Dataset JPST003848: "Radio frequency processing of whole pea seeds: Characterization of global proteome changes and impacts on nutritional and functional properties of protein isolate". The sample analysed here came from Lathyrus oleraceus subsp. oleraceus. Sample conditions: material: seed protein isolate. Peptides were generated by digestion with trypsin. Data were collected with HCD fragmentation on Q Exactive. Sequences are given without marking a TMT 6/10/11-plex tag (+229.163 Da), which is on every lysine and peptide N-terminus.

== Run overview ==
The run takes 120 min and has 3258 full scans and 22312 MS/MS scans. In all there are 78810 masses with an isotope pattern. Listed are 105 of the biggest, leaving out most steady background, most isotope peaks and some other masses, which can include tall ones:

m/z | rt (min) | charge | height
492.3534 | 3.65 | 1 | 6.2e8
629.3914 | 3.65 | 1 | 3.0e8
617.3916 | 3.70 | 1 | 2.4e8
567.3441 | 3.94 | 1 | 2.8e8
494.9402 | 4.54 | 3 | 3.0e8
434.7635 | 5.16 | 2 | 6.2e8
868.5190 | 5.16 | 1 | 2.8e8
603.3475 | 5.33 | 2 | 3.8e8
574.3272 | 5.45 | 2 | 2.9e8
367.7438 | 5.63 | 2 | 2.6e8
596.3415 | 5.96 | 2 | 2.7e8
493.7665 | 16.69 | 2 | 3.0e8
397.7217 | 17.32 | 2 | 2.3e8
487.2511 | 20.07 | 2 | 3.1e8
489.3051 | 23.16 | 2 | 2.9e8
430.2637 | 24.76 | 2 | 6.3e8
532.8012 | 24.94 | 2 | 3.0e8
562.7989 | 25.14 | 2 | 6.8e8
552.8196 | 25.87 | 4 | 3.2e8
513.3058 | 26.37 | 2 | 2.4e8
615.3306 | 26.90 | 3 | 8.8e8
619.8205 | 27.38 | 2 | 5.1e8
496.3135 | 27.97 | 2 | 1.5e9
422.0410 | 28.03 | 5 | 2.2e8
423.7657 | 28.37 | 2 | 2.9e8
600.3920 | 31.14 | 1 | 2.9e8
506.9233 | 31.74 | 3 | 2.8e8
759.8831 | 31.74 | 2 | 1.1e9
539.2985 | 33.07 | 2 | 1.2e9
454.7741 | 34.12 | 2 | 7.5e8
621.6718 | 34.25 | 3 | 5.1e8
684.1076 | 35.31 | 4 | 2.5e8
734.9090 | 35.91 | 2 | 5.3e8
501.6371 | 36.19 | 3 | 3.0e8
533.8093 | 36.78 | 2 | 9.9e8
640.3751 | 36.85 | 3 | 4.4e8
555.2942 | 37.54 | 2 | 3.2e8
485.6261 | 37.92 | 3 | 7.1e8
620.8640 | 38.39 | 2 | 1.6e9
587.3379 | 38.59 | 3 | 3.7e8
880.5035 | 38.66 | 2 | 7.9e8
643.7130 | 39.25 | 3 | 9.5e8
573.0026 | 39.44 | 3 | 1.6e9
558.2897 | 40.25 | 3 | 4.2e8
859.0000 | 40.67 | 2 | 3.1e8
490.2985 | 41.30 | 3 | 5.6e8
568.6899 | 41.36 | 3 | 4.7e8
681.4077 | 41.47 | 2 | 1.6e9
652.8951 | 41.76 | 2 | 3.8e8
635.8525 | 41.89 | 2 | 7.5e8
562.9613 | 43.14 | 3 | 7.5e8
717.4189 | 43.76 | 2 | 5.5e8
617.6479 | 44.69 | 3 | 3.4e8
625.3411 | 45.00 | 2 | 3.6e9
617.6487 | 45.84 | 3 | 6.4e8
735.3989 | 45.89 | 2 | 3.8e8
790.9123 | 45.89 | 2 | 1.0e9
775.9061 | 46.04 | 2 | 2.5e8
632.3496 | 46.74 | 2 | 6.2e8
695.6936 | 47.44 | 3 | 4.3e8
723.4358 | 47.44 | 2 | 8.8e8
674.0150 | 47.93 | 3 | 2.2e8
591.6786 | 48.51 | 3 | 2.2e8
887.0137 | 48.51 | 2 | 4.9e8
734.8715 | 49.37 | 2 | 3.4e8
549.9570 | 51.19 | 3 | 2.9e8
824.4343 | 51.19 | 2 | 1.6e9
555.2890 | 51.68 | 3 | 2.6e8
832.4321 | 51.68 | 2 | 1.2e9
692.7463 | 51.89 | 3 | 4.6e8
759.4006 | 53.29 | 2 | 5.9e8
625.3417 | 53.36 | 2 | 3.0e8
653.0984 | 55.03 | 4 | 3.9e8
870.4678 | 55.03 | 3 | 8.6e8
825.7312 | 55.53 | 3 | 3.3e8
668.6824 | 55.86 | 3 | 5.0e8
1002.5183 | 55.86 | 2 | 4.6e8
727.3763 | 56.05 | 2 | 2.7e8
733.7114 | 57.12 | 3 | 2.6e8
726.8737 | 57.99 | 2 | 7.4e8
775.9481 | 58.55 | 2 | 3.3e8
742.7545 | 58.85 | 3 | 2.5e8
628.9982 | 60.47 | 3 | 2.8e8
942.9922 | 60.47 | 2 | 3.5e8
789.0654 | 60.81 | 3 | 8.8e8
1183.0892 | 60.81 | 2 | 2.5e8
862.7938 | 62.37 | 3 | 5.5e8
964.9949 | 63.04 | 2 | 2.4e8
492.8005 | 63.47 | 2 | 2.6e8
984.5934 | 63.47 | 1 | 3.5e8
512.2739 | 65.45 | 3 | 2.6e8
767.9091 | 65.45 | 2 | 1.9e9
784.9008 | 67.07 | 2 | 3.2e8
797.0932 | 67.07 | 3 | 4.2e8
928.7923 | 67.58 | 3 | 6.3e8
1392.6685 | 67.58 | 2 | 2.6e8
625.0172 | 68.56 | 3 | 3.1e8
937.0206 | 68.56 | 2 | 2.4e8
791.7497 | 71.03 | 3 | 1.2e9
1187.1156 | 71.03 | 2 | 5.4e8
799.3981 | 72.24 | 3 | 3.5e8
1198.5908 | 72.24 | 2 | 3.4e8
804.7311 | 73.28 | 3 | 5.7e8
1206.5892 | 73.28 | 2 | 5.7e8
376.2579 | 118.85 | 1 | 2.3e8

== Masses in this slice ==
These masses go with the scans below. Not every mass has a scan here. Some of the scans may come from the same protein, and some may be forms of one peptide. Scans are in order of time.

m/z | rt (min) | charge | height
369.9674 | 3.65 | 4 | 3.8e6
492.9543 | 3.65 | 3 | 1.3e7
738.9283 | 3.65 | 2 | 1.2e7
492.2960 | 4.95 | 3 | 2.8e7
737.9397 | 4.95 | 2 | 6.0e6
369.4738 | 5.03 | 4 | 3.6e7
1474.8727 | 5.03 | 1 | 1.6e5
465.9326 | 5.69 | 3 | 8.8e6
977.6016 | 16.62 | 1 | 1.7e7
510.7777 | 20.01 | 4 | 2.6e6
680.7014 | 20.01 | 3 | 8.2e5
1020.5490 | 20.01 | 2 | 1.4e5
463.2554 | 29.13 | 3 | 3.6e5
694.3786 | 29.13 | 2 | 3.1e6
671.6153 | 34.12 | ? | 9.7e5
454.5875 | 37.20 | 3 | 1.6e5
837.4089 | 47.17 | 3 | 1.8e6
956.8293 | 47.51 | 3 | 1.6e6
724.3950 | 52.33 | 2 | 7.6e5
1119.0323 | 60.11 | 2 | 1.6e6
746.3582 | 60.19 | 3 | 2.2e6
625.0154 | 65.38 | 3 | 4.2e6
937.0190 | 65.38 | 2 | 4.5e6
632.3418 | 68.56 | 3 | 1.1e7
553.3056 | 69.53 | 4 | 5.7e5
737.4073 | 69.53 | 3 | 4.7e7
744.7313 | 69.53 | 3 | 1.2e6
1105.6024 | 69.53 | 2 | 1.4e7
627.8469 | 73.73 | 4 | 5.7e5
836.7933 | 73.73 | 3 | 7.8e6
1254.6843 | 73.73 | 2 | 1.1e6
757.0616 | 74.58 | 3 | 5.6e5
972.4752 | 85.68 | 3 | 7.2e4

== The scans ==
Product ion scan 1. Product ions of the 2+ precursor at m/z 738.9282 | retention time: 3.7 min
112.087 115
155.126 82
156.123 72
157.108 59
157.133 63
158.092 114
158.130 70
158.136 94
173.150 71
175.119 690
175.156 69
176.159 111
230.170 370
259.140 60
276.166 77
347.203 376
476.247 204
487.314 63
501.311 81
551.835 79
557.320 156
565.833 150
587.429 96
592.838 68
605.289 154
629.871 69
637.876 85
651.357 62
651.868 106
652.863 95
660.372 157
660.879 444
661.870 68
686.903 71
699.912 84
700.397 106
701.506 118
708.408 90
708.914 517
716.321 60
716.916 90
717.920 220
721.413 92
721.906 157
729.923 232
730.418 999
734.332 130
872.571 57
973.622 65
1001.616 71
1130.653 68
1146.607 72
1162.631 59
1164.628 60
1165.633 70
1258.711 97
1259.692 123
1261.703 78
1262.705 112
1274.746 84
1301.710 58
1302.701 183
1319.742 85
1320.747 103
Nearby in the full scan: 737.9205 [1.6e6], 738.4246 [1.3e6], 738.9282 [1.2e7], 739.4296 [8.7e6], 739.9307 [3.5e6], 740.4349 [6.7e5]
Proposed peptide: KREEEATR (confidence 99%)
Peak annotations: 730.418: p-NH3^2, 175.119: y1, 347.203: y3, 230.170: whole tag, 729.923: p-H2O^2, 476.247: y4, 557.320: b5-NH3^2, 605.289: y5, 565.833: b5^2, 734.332: y6, 112.087: immonium R-NH3, 158.092: y1-NH3, 587.429: b1, 501.311: b4^2, 276.166: y2, 1001.616: b4, 592.838: b6-NH3^2, 1130.653: b5, 973.622: a4, 716.321: y6-H2O, 259.140: y2-NH3, 157.108: y1-H2O, 872.571: b3

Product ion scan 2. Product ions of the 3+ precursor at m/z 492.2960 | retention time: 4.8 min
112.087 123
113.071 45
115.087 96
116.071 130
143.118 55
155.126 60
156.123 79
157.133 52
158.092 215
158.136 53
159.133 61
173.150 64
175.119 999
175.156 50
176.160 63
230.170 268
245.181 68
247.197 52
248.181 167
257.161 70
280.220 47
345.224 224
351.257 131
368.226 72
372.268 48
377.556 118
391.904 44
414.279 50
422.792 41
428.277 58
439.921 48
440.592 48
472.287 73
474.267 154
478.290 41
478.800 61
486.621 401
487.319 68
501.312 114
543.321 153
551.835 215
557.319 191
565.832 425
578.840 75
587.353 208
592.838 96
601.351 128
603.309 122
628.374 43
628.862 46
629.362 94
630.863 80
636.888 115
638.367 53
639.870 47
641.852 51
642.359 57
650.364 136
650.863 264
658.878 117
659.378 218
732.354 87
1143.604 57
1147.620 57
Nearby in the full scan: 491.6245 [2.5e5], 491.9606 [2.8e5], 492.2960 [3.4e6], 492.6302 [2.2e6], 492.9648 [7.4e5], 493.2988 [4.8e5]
Proposed peptide: KREEEAVR (confidence 99%)
Peak annotations: 175.119: y1, 565.832: b5^2, 486.621: p-NH3^3, 230.170: whole tag, 345.224: y3, 158.092: y1-NH3, 557.319: b5-NH3^2, 474.267: y4, 601.351: b6^2, 112.087: immonium R-NH3, 603.309: y5, 501.312: b4^2, 592.838: b6-NH3^2, 732.354: y6, 257.161: y2-NH3, 428.277: b3-NH3^2, 372.268: b2^2

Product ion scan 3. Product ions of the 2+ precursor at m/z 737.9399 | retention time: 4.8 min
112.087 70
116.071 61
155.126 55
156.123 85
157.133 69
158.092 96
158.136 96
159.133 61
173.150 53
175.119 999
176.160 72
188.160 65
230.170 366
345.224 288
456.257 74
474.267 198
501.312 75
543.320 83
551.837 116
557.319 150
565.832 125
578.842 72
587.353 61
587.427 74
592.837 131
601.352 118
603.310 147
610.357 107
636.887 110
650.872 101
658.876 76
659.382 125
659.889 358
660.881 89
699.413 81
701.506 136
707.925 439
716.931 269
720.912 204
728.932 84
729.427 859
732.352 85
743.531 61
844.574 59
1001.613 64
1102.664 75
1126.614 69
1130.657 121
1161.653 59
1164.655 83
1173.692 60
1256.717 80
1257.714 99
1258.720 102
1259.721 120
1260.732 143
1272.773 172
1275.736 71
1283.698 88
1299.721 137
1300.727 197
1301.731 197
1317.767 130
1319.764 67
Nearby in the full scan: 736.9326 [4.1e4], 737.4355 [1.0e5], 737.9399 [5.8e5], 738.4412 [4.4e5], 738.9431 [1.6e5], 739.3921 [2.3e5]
Same neutral mass as scan 2, at another charge and at about the same time. The peaks in common include scan 2's b4^2, b5^2, b6^2, y1, y3, y4, y5 and y6.
Proposed peptide: KREEEAVR (confidence 99%)
Peak annotations: 175.119: y1, 729.427: p-NH3^2, 230.170: whole tag, 345.224: y3, 474.267: y4, 557.319: b5-NH3^2, 603.310: y5, 592.837: b6-NH3^2, 565.832: b5^2, 1130.657: b5, 601.352: b6^2, 158.092: y1-NH3, 732.352: y6, 728.932: p-H2O^2, 1102.664: a5, 501.312: b4^2, 456.257: y4-H2O, 587.427: b1, 112.087: immonium R-NH3, 1001.613: b4, 743.531: b2, 844.574: a3

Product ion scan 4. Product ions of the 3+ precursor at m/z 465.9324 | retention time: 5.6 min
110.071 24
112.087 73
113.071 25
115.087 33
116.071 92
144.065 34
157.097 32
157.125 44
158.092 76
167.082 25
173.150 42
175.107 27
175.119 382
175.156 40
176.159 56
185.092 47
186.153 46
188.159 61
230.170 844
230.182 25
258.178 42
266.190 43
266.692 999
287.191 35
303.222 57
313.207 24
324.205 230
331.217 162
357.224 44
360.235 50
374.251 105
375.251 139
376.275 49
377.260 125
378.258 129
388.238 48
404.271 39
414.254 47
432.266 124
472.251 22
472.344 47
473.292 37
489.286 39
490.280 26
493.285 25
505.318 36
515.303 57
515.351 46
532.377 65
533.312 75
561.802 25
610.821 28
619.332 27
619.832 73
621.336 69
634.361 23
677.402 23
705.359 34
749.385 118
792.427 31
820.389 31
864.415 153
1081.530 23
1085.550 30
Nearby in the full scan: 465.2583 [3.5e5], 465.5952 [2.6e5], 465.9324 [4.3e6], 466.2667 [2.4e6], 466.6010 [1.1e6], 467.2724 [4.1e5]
Proposed peptide: TTTTDDKR (confidence 99%)
Peak annotations: 266.692: y2^2, 230.170: whole tag, 175.119: y1, 324.205: y3^2, 331.217: b1, 864.415: b6, 432.266: b2, 749.385: b5, 158.092: y1-NH3, 533.312: b3, 112.087: immonium R-NH3, 532.377: y2, 303.222: a1, 515.303: b3-H2O, 414.254: b2-H2O, 515.351: y2-NH3, 258.178: y2-NH3^2, 404.271: a2, 473.292: internal DK, 505.318: a3, 634.361: b4

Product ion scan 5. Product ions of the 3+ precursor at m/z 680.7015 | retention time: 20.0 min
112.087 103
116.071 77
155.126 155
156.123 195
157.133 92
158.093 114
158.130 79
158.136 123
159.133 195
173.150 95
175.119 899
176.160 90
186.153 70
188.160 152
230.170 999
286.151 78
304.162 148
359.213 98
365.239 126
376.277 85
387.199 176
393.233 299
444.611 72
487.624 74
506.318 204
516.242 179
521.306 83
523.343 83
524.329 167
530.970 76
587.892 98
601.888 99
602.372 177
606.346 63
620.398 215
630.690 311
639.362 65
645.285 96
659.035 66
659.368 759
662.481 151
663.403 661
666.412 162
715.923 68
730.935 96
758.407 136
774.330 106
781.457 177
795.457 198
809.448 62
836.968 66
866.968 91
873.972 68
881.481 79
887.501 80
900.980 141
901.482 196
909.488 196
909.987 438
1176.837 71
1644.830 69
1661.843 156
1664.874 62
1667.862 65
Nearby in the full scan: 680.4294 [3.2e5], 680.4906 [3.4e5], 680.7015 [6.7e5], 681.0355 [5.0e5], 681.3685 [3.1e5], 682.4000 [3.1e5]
Proposed peptide: EKKEEEEM(+15.99)ER (confidence 99%)
Peak annotations: 230.170: whole tag, 175.119: y1, 659.368: p-CH4SO^3, 795.457: b7^2, 516.242: y4-CH4SO, 387.199: y3-CH4SO, 666.412: b5^2, 304.162: y2, 158.093: y1-NH3, 774.330: y6-CH4SO, 112.087: immonium R-NH3, 601.888: b4^2, 359.213: b1, 730.935: b6^2, 645.285: y5-CH4SO, 286.151: y2-H2O

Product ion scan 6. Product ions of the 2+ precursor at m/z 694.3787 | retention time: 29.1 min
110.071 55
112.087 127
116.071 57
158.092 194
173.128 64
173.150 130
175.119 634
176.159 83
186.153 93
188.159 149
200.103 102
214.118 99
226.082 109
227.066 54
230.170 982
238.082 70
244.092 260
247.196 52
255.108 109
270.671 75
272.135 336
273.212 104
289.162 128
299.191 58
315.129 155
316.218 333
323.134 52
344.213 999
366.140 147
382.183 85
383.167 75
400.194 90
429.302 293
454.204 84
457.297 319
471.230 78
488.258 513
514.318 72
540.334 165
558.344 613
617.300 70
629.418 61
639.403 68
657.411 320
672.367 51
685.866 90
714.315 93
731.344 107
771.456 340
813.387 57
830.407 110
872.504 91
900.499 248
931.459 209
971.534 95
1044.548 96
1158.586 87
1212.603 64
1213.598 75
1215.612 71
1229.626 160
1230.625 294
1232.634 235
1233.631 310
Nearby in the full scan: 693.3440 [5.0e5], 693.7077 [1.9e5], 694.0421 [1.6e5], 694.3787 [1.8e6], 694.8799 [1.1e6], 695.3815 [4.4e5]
Proposed peptide: NITVNEAQNR (confidence 99%)
Peak annotations: 344.213: b1, 230.170: whole tag, 175.119: y1, 558.344: b3, 488.258: y4, 771.456: b5, 272.135: y2-NH3, 316.218: a1, 657.411: b4, 457.297: b2, 429.302: a2, 244.092: internal NE, 900.499: b6, 931.459: y8, 158.092: y1-NH3, 540.334: b3-H2O, 315.129: internal NEA, 289.162: y2, 112.087: immonium R-NH3, 830.407: y7, 226.082: internal NE-H2O, 731.344: y6, 200.103: internal AQ, 214.118: internal VN, 1044.548: y9, 971.534: b7, 714.315: y6-NH3, 872.504: a6, 400.194: y3-NH3, 685.866: p-NH3^2, 471.230: y4-NH3, 617.300: y5, 639.403: b4-H2O, 629.418: a4, 813.387: y7-NH3

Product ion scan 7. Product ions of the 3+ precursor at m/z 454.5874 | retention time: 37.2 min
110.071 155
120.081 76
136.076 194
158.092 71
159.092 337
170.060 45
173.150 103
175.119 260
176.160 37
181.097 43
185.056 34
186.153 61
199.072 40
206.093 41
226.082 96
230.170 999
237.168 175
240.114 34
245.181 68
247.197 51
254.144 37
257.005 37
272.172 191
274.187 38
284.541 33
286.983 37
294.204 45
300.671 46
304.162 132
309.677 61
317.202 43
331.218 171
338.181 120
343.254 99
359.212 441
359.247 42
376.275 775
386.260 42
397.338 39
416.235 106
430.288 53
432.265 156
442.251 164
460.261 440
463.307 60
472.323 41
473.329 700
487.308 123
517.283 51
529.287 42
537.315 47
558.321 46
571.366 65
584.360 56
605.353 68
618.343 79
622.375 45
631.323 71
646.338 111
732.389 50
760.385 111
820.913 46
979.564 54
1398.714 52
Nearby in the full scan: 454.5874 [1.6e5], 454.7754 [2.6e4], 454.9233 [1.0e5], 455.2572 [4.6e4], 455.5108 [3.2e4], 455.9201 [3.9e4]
Proposed peptide: ETWNEPK (confidence 85%)
Peak annotations: 230.170: whole tag, 376.275: y1, 473.329: y2, 359.212: b1, 460.261: b2, 159.092: immonium W, 237.168: y2^2, 331.218: a1, 442.251: b2-H2O, 432.265: a2, 646.338: b3, 760.385: b4, 618.343: a3, 584.360: y3-H2O, 732.389: a4, 359.247: y1-NH3

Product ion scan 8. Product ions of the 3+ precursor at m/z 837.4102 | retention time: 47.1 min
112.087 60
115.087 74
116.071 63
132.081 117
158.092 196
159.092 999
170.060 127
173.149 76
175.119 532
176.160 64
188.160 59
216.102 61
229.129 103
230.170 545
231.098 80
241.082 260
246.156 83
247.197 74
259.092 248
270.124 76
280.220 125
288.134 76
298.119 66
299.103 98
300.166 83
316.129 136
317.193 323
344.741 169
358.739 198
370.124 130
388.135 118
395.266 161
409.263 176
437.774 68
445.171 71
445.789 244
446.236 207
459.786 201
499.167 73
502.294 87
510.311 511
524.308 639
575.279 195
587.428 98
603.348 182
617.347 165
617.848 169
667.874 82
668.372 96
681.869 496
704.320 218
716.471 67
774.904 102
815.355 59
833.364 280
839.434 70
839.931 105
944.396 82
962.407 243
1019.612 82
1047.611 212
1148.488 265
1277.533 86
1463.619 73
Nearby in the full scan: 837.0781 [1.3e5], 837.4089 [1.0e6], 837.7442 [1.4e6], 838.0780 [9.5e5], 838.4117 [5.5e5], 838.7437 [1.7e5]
Proposed peptide: KETTEWEWEEEEEAAR (confidence 99%)
Peak annotations: 159.092: immonium W, 524.308: b5^2, 230.170: whole tag, 175.119: y1, 681.869: b7^2, 317.193: y3, 833.364: y7, 1148.488: y9, 241.082: internal EE-H2O, 259.092: internal EE, 962.407: y8, 704.320: y6, 1047.611: b5, 446.236: y4, 459.786: b4^2, 358.739: b2^2, 158.092: y1-NH3, 575.279: y5, 409.263: b3^2, 617.848: b6^2 isotope, 617.347: b6^2, 316.129: internal EW, 370.124: internal EEE-H2O, 388.135: internal EEE, 839.931: b9^2 isotope, 229.129: y2-NH3, 774.904: b8^2, 587.428: b1, 1277.533: y10, 300.166: y3-NH3, 246.156: y2, 944.396: y8-H2O, 1019.612: a5, 231.098: internal ET, 288.134: internal EW-CO, 1463.619: y11, 445.171: internal EWE, 839.434: b9^2, 716.471: b2, 298.119: internal EW-H2O, 112.087: immonium R-NH3, 815.355: y7-H2O

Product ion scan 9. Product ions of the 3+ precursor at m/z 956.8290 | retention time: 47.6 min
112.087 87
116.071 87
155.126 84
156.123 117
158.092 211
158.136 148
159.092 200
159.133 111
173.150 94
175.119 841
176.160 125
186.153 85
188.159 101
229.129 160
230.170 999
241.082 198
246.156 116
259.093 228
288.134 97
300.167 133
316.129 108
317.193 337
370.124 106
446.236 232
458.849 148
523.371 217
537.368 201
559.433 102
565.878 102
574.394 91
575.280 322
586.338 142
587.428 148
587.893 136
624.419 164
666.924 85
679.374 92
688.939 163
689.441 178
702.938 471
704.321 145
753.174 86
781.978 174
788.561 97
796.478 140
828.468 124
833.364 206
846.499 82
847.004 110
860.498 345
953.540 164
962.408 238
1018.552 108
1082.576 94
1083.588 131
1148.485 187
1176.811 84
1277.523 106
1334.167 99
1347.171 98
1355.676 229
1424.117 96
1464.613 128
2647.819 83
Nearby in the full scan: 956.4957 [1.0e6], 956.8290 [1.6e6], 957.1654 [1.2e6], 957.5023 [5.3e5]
Proposed peptide: KKETTEWEWEEEEEAAR at M+1 (confidence 99%)
Peak annotations: 230.170: whole tag, 175.119: y1, 702.938: b6^2, 860.498: b8^2, 317.193: y3, 575.280: y5, 962.408: y8, 446.236: y4, 259.093: internal EE, 158.092: y1-NH3, 833.364: y7, 537.368: b3^2, 159.092: immonium W, 241.082: internal EE-H2O, 1148.485: y9, 953.540: b9^2, 229.129: y2-NH3, 587.428: b1, 704.321: y6, 587.893: b4^2, 300.167: y3-NH3, 246.156: y2, 316.129: internal EW, 1277.523: y10, 559.433: a1, 1347.171: b16^2, 288.134: internal EW-CO, 1082.576: b11^2, 112.087: immonium R-NH3

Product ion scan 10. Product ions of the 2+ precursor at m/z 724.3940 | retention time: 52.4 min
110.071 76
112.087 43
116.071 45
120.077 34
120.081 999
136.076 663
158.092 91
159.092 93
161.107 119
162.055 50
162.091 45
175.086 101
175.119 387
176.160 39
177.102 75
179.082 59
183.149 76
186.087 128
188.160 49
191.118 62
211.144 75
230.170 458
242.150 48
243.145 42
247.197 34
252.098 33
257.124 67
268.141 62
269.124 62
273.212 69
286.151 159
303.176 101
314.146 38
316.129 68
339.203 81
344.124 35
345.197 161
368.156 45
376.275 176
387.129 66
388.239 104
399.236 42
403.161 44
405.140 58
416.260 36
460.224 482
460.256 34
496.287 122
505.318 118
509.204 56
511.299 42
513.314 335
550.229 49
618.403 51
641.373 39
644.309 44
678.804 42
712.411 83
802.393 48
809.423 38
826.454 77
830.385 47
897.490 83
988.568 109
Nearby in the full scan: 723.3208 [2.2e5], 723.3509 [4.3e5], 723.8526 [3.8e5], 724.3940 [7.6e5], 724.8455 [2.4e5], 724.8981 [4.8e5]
Proposed peptide: DDPSWLEK (confidence 99%)
Peak annotations: 460.224: b2, 230.170: whole tag, 376.275: y1, 345.197: b1, 505.318: y2, 988.568: y6, 159.092: immonium W, 618.403: y3, 802.393: a5, 830.385: b5, 644.309: b4

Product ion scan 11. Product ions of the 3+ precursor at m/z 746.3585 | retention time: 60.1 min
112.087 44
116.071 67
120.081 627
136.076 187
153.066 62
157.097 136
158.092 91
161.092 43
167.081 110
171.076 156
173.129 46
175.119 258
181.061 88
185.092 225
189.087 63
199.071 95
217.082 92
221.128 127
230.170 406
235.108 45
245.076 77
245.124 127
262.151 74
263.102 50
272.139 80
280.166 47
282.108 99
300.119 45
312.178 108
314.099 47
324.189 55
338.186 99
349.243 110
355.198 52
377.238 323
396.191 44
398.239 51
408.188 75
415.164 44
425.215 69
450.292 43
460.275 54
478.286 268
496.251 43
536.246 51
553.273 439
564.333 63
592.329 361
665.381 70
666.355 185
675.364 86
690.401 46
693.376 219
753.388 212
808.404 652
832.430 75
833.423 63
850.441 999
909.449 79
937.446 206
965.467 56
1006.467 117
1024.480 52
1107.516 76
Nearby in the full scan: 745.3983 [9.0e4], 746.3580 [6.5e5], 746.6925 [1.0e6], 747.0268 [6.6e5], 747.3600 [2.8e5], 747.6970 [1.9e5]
Proposed peptide: FTNTDESTFDPSIGAYSR (confidence 99%)
Peak annotations: 850.441: y8, 808.404: b5, 120.081: immonium F, 553.273: y5, 230.170: whole tag, 592.329: b3, 377.238: b1, 478.286: b2, 175.119: y1, 185.092: internal PS, 693.376: b4, 753.388: y7, 937.446: b6, 136.076: immonium Y, 666.355: y6, 171.076: internal ST-H2O, 157.097: internal PS-CO, 245.124: y2-NH3, 1006.467: b7-H2O, 349.243: a1, 167.081: internal PS-H2O, 282.108: internal DPS-H2O, 199.071: internal TD-H2O, 217.082: internal TD, 158.092: y1-NH3, 675.364: b4-H2O, 909.449: a6, 245.076: internal DE, 1107.516: b8-H2O, 832.430: y8-H2O, 408.188: y3-NH3, 262.151: y2, 665.381: a4, 425.215: y3, 564.333: a3, 189.087: internal ST, 965.467: y9, 460.275: b2-H2O, 1024.480: b7, 355.198: internal PSIG, 536.246: y5-NH3, 263.102: internal FD, 300.119: internal DPS, 235.108: internal AY, 112.087: immonium R-NH3, 161.092: internal ST-CO, 450.292: a2, 496.251: y4

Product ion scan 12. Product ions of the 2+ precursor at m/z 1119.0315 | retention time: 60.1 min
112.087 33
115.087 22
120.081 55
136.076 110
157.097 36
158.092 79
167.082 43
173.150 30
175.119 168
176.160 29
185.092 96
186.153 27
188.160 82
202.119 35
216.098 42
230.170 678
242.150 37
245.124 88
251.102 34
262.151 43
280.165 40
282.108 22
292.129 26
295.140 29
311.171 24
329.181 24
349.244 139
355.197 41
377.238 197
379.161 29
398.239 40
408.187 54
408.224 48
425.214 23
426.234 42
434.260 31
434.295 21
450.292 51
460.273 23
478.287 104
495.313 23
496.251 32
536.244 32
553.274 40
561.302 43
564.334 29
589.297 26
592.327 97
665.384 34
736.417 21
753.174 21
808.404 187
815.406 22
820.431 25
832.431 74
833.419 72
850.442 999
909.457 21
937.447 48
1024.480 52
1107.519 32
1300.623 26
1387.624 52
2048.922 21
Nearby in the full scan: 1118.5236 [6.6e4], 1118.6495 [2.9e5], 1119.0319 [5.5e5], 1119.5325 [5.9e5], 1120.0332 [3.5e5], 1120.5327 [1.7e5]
The same neutral mass as scan 11, in a different charge state and at about the same time. Recurring here: scan 11's b6, b7, y1, y2, y3, y4, y5 and y8.
Proposed peptide: FTNTDESTFDPSIGAYSR (confidence 99%)
Peak annotations: 850.442: y8, 230.170: whole tag, 377.238: b1, 808.404: b5, 175.119: y1, 349.244: a1, 136.076: immonium Y, 478.287: b2, 592.327: b3, 185.092: internal PS, 245.124: y2-NH3, 158.092: y1-NH3, 832.431: y8-H2O, 833.419: y8-NH3, 120.081: immonium F, 408.187: y3-NH3, 1387.624: b10, 1024.480: b7, 450.292: a2, 937.447: b6, 167.082: internal PS-H2O, 262.151: y2, 216.098: internal TN, 426.234: internal PSIGA, 355.197: internal PSIG, 553.274: y5, 242.150: internal IGA, 157.097: internal PS-CO, 251.102: internal YS, 112.087: immonium R-NH3, 496.251: y4, 1107.519: b8-H2O, 536.244: y5-NH3, 564.334: a3, 379.161: internal GAYS, 1300.623: y12, 292.129: internal GAY, 589.297: internal PSIGAY, 329.181: internal SIGA, 460.273: b2-H2O, 425.214: y3, 909.457: a6

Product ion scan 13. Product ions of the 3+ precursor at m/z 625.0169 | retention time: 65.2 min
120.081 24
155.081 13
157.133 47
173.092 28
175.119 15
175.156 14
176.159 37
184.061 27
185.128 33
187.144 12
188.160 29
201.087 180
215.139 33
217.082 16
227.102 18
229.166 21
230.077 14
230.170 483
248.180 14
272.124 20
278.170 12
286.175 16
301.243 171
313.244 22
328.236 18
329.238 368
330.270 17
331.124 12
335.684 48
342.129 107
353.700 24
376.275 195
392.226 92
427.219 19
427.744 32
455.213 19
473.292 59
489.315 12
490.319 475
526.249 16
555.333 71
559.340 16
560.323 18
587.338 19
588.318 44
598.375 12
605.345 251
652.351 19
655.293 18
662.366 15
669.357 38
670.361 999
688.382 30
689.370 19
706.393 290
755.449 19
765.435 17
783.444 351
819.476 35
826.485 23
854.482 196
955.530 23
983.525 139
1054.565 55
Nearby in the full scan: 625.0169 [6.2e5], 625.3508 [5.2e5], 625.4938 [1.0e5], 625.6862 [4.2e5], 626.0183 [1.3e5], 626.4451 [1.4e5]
Proposed peptide: VPEDLAEAITDNK (confidence 99%)
Peak annotations: 670.361: b4, 230.170: whole tag, 490.319: y2, 329.238: b1, 783.444: b5, 706.393: y4, 605.345: y3, 854.482: b6, 376.275: y1, 201.087: internal AE, 301.243: a1, 983.525: b7, 342.129: internal PED, 555.333: b3, 473.292: y2-NH3, 1054.565: b8, 157.133: internal LA-CO, 588.318: y3-NH3, 819.476: y5, 215.139: internal IT, 185.128: internal LA, 688.382: y4-H2O, 173.092: internal AE-CO, 353.700: y4^2, 826.485: a6, 955.530: a7, 272.124: internal AEA, 689.370: y4-NH3, 755.449: a5, 455.213: internal PEDL, 652.351: b4-H2O, 587.338: y3-H2O, 655.293: internal PEDLAE, 227.102: internal PE, 765.435: b5-H2O, 217.082: internal TD, 286.175: internal AIT, 526.249: internal PEDLA, 230.077: internal DN, 187.144: internal IT-CO, 331.124: internal TDN

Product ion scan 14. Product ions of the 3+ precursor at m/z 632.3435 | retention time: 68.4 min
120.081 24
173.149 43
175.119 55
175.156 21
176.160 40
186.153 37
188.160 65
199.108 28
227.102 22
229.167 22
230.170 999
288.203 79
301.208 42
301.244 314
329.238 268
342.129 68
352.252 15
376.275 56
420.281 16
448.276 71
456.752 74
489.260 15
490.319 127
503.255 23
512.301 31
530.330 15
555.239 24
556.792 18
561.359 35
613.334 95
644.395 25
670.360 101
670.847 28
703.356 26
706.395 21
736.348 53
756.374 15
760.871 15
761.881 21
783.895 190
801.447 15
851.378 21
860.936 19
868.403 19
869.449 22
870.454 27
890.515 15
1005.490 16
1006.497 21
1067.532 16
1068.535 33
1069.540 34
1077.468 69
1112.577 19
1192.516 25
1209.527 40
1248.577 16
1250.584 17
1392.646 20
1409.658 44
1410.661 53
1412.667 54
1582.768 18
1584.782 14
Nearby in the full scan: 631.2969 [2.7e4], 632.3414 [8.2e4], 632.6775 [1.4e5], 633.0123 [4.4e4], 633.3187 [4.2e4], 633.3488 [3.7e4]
Proposed peptide: unknown

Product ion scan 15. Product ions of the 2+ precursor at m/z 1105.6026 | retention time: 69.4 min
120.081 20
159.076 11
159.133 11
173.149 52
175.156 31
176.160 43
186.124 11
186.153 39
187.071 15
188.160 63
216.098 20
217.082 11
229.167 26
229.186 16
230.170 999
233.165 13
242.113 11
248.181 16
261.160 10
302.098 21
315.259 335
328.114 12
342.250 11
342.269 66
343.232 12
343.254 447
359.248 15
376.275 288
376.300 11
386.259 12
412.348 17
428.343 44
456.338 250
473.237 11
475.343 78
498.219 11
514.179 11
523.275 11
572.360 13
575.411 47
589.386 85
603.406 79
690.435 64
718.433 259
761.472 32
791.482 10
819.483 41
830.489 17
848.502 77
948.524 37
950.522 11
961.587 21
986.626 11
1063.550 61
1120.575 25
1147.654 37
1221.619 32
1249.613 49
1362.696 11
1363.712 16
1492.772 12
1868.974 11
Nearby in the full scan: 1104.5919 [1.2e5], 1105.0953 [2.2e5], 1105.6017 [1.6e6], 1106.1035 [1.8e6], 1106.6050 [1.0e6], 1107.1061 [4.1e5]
Proposed peptide: ILFDTEDGEISATNVK (confidence 99%)
Peak annotations: 230.170: whole tag, 343.254: b1, 315.259: a1, 376.275: y1, 718.433: b4, 456.338: b2, 589.386: y3, 603.406: b3, 475.343: y2, 848.502: y6, 690.435: y4, 1063.550: b7, 1249.613: b9, 575.411: a3, 428.343: a2, 819.483: b5, 1147.654: y9, 948.524: b6, 1221.619: a9, 761.472: y5, 1120.575: b8, 302.098: internal EDG, 961.587: y7, 216.098: internal TN, 120.081: immonium F, 830.489: y6-H2O, 187.071: internal GE, 359.248: y1-NH3, 233.165: internal LF-CO, 572.360: y3-NH3, 1492.772: y12, 217.082: internal DT, 1362.696: b10, 159.076: internal SA, 791.482: a5, 261.160: internal LF

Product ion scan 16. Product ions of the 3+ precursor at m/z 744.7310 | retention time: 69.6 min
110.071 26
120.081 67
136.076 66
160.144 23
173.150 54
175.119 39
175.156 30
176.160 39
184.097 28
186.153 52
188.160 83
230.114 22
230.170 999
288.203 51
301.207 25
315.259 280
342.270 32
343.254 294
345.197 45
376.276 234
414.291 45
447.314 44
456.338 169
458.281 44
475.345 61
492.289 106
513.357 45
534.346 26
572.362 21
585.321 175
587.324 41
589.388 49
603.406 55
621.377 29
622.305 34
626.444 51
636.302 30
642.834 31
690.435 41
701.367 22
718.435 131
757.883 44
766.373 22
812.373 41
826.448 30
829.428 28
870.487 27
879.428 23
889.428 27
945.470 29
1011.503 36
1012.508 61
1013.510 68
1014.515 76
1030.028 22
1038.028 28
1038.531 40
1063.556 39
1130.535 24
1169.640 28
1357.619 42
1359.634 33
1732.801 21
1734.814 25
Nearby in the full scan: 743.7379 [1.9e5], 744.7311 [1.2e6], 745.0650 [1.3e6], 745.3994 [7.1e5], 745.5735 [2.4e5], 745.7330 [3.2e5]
Proposed peptide: no peptide assigned

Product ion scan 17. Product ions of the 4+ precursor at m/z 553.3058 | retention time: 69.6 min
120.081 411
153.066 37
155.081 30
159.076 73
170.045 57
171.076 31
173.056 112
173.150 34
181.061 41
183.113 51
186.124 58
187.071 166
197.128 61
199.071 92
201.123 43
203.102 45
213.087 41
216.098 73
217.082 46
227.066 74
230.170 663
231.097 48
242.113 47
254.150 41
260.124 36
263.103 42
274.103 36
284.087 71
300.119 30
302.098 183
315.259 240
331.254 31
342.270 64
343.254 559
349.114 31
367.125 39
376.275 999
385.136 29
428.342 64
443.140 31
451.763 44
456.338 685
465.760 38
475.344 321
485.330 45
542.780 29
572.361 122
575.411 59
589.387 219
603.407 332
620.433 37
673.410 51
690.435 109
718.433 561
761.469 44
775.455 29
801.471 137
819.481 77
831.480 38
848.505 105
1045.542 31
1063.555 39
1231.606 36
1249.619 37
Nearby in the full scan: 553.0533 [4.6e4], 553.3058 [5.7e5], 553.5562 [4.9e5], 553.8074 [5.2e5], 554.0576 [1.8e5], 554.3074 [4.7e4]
The same neutral mass as scan 15, at another charge and at about the same time. Recurring here: that scan's b7, b9, y1, y2, y3, y4, y5 and y6.
Proposed peptide: ILFDTEDGEISATNVK (confidence 99%)
Peak annotations: 376.275: y1, 456.338: b2, 230.170: whole tag, 718.433: b4, 343.254: b1, 120.081: immonium F, 603.407: b3, 475.344: y2, 315.259: a1, 589.387: y3, 302.098: internal EDG, 187.071: internal GE, 801.471: b5-H2O, 572.361: y3-NH3, 173.056: internal DG, 690.435: y4, 848.505: y6, 199.071: internal DT-H2O, 819.481: b5, 216.098: internal TN, 159.076: internal SA, 284.087: internal EDG-H2O, 428.342: a2, 575.411: a3, 673.410: y4-NH3, 183.113: internal IS-H2O, 231.097: internal TE, 242.113: internal SAT-H2O, 217.082: internal DT, 203.102: internal TE-CO, 761.469: y5, 201.123: internal IS, 263.103: internal FD, 213.087: internal TE-H2O, 1063.555: b7, 831.480: y6-NH3, 1249.619: b9, 1231.606: b9-H2O, 260.124: internal SAT, 1045.542: b7-H2O

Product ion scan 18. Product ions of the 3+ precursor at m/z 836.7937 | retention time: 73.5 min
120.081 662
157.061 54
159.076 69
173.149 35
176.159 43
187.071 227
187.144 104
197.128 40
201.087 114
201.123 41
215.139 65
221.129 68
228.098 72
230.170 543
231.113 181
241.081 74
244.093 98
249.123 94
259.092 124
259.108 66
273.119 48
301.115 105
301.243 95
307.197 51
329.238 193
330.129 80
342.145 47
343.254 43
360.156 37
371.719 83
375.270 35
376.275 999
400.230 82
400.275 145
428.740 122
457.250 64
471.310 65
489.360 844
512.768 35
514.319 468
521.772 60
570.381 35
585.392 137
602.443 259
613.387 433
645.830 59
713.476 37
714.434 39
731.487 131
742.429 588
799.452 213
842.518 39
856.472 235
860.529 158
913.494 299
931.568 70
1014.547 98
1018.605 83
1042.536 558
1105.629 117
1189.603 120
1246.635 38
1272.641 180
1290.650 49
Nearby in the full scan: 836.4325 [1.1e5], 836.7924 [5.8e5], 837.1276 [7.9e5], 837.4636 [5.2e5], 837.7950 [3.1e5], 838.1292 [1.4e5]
Proposed peptide: VANVEGGGEFTISSAEEIIK (confidence 99%)
Peak annotations: 376.275: y1, 489.360: y2, 120.081: immonium F, 742.429: b5, 1042.536: b9, 230.170: whole tag, 514.319: b3, 613.387: b4, 913.494: b8, 602.443: y3, 856.472: b7, 187.071: internal EG, 799.452: b6, 329.238: b1, 231.113: internal FT-H2O, 1272.641: b11-H2O, 860.529: y5, 400.275: b2, 585.392: a4, 731.487: y4, 259.092: internal EE, 1189.603: b10, 1105.629: y8, 201.087: internal AE, 301.115: internal EGGG, 187.144: internal TI-CO, 1014.547: a9, 244.093: internal EGG, 301.243: a1, 249.123: internal FT, 1018.605: y7, 330.129: internal AEE, 241.081: internal EE-H2O, 931.568: y6, 159.076: internal SA, 221.129: internal FT-CO, 215.139: internal TI, 1290.650: b11, 201.123: internal IS, 197.128: internal TI-H2O, 842.518: y5-H2O, 714.434: a5, 713.476: y4-H2O

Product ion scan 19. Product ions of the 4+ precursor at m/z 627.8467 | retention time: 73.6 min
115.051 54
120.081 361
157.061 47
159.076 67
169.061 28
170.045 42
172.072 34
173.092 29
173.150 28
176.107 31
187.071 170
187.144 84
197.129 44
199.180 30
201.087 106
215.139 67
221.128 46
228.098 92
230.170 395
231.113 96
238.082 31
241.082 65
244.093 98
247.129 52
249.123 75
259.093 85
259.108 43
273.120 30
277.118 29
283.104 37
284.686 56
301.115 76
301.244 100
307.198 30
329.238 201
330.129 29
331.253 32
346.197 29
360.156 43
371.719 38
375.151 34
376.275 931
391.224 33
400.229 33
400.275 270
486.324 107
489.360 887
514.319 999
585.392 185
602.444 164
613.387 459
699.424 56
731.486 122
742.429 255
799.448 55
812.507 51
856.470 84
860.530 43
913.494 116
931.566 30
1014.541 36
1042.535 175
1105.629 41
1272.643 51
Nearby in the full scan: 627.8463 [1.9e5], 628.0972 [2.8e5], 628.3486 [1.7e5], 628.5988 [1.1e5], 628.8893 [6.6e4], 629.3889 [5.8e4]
The same neutral mass as scan 18, in a different charge state and at about the same time. Shared peaks include scan 18's b9, y1, y2, y3, y4, y5, y6 and y8.
Proposed peptide: VANVEGGGEFTISSAEEIIK (confidence 99%)
Peak annotations: 514.319: b3, 376.275: y1, 489.360: y2, 613.387: b4, 230.170: whole tag, 120.081: immonium F, 400.275: b2, 742.429: b5, 329.238: b1, 585.392: a4, 1042.535: b9, 187.071: internal EG, 602.444: y3, 731.486: y4, 913.494: b8, 486.324: a3, 201.087: internal AE, 301.244: a1, 244.093: internal EGG, 231.113: internal FT-H2O, 259.093: internal EE, 187.144: internal TI-CO, 856.470: b7, 301.115: internal EGGG, 249.123: internal FT, 159.076: internal SA, 215.139: internal TI, 241.082: internal EE-H2O, 799.448: b6, 115.051: internal GG, 1272.643: b11-H2O, 221.128: internal FT-CO, 197.129: internal TI-H2O, 259.108: internal EF-H2O, 860.530: y5, 1105.629: y8, 1014.541: a9, 375.151: internal SSAE, 172.072: internal GGG, 931.566: y6, 277.118: internal EF, 173.092: internal AE-CO, 330.129: internal AEE, 169.061: internal EG-H2O

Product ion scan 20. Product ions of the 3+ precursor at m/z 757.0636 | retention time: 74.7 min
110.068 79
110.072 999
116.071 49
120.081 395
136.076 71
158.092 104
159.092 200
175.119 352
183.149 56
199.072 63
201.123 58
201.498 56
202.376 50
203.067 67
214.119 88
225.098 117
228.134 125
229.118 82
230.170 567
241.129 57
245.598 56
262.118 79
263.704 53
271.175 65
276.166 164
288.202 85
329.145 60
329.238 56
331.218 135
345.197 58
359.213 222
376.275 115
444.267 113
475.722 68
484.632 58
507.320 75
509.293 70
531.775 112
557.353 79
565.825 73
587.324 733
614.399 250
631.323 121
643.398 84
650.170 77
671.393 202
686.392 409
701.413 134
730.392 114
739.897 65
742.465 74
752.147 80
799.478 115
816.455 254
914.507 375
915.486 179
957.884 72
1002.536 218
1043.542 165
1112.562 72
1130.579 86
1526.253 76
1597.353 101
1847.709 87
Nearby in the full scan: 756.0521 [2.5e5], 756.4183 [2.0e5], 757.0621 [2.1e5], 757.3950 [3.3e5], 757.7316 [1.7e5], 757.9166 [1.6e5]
Proposed peptide: ELDVLDESHWSDVNLLR (confidence 99%)
Peak annotations: 110.072: immonium H, 587.324: b3, 230.170: whole tag, 686.392: b4, 914.507: b6, 175.119: y1, 816.455: y7, 614.399: y5, 359.213: b1, 1002.536: y8, 159.092: immonium W, 1043.542: b7, 331.218: a1, 228.134: internal NL, 225.098: internal SH, 799.478: b5, 158.092: y1-NH3, 214.119: internal VN, 1130.579: b8, 288.202: y2, 229.118: internal LD, 1112.562: b8-H2O, 203.067: internal SD, 271.175: y2-NH3, 329.145: internal DVN, 201.123: internal LD-CO

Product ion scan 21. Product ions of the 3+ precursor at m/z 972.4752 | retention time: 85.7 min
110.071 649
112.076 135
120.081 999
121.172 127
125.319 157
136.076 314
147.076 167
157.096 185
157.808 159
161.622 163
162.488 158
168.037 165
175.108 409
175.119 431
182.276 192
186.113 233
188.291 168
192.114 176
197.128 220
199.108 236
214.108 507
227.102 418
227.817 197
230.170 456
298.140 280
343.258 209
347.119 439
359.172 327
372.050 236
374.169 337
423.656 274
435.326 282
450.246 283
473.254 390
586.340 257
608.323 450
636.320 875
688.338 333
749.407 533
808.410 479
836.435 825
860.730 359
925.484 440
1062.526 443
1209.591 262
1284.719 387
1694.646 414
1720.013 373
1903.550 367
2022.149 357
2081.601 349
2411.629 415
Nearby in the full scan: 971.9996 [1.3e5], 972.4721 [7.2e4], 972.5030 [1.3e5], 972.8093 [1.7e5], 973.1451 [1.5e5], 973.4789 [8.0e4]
Proposed peptide: ENYISPEFLEDQVEANPFNQFR (confidence 90%)
Peak annotations: 120.081: immonium F, 636.320: b3, 836.435: b5, 749.407: b4, 808.410: y6, 230.170: whole tag, 608.323: a3, 1062.526: b7, 175.119: y1, 473.254: b2, 374.169: internal PEF, 359.172: internal NPF, 136.076: immonium Y, 450.246: y3, 1209.591: b8

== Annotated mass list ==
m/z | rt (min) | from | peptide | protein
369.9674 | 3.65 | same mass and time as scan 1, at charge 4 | KREEEATR | Cupin type-1 domain-containing protein (A0A9D5BCZ9)
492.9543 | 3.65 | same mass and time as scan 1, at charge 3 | KREEEATR | Cupin type-1 domain-containing protein (A0A9D5BCZ9)
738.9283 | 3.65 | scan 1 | KREEEATR | Cupin type-1 domain-containing protein (A0A9D5BCZ9)
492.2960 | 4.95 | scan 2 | KREEEAVR | Cupin type-1 domain-containing protein (A0A9D5BCZ9)
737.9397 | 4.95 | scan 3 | KREEEAVR | Cupin type-1 domain-containing protein (A0A9D5BCZ9)
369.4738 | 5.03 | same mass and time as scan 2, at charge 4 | KREEEAVR | Cupin type-1 domain-containing protein (A0A9D5BCZ9)
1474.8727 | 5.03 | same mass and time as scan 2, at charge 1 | KREEEAVR | Cupin type-1 domain-containing protein (A0A9D5BCZ9)
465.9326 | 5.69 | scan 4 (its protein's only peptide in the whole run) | TTTTDDKR | Nascent polypeptide-associated complex subunit beta (A0A9D4ZXR2) (rests on one peptide)
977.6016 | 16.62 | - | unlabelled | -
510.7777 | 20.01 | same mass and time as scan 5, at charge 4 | EKKEEEEM(+15.99)ER | Cupin type-1 domain-containing protein (A0A9D5BCZ9)
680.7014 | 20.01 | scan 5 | EKKEEEEM(+15.99)ER | Cupin type-1 domain-containing protein (A0A9D5BCZ9)
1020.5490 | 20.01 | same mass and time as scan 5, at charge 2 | EKKEEEEM(+15.99)ER | Cupin type-1 domain-containing protein (A0A9D5BCZ9)
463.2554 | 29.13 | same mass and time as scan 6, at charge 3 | NITVNEAQNR | RRM domain-containing protein (A0A9D4VRV7)
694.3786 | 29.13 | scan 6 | NITVNEAQNR | RRM domain-containing protein (A0A9D4VRV7)
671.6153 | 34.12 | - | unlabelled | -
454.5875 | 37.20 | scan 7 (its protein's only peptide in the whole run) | ETWNEPK | RCC1-like domain-containing protein (A0A9D4YM00) (rests on one peptide)
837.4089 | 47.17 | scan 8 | KETTEWEWEEEEEAAR | Cupin type-1 domain-containing protein (A0A9D5BCZ9)
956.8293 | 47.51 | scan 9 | KKETTEWEWEEEEEAAR at M+1 | Cupin type-1 domain-containing protein (A0A9D5BCZ9)
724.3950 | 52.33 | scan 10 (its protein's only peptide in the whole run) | DDPSWLEK | Glucosidase 2 subunit beta (A0A9D4VNM4) (rests on one peptide)
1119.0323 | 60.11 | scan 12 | FTNTDESTFDPSIGAYSR | Cupin type-1 domain-containing protein (A0A9D5BCZ9)
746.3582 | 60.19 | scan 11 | FTNTDESTFDPSIGAYSR | Cupin type-1 domain-containing protein (A0A9D5BCZ9)
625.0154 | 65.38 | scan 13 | VPEDLAEAITDNK | Cupin type-1 domain-containing protein (A0A9D5BCZ9)
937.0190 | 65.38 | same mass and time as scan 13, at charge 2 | VPEDLAEAITDNK | Cupin type-1 domain-containing protein (A0A9D5BCZ9)
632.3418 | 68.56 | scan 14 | unlabelled | -
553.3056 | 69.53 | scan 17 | ILFDTEDGEISATNVK | Cupin type-1 domain-containing protein (A0A9D5BCZ9)
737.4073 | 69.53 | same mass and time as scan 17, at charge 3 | ILFDTEDGEISATNVK | Cupin type-1 domain-containing protein (A0A9D5BCZ9)
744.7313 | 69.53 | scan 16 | unlabelled | -
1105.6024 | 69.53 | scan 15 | ILFDTEDGEISATNVK | Cupin type-1 domain-containing protein (A0A9D5BCZ9)
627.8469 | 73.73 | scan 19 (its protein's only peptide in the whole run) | VANVEGGGEFTISSAEEIIK | Glutaredoxin-dependent peroxiredoxin (A0A9D4YLS3) (rests on one peptide)
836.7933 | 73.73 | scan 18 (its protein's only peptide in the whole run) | VANVEGGGEFTISSAEEIIK | Glutaredoxin-dependent peroxiredoxin (A0A9D4YLS3) (rests on one peptide)
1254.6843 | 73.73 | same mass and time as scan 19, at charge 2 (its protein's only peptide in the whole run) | VANVEGGGEFTISSAEEIIK | Glutaredoxin-dependent peroxiredoxin (A0A9D4YLS3) (rests on one peptide)
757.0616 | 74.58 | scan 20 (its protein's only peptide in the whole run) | ELDVLDESHWSDVNLLR | NAD-dependent epimerase/dehydratase domain-containing protein (A0A9D4Y2E9) (rests on one peptide)
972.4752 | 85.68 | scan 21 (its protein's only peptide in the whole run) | ENYISPEFLEDQVEANPFNQFR | NAD(P)H-hydrate epimerase (A0A9D4WMS2) (rests on one peptide)

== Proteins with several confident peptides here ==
- Scans 1, 2, 3, 5, 8, 9, 11, 12, 13, 15 and 17: 8 peptides of Cupin type-1 domain-containing protein (KIW84_024656, A0A9D5BCZ9). These scans cover residues 54-69, 156-173, 192-204, 556-563, 612-619, 727-736 and 776-792 of its 822 residues.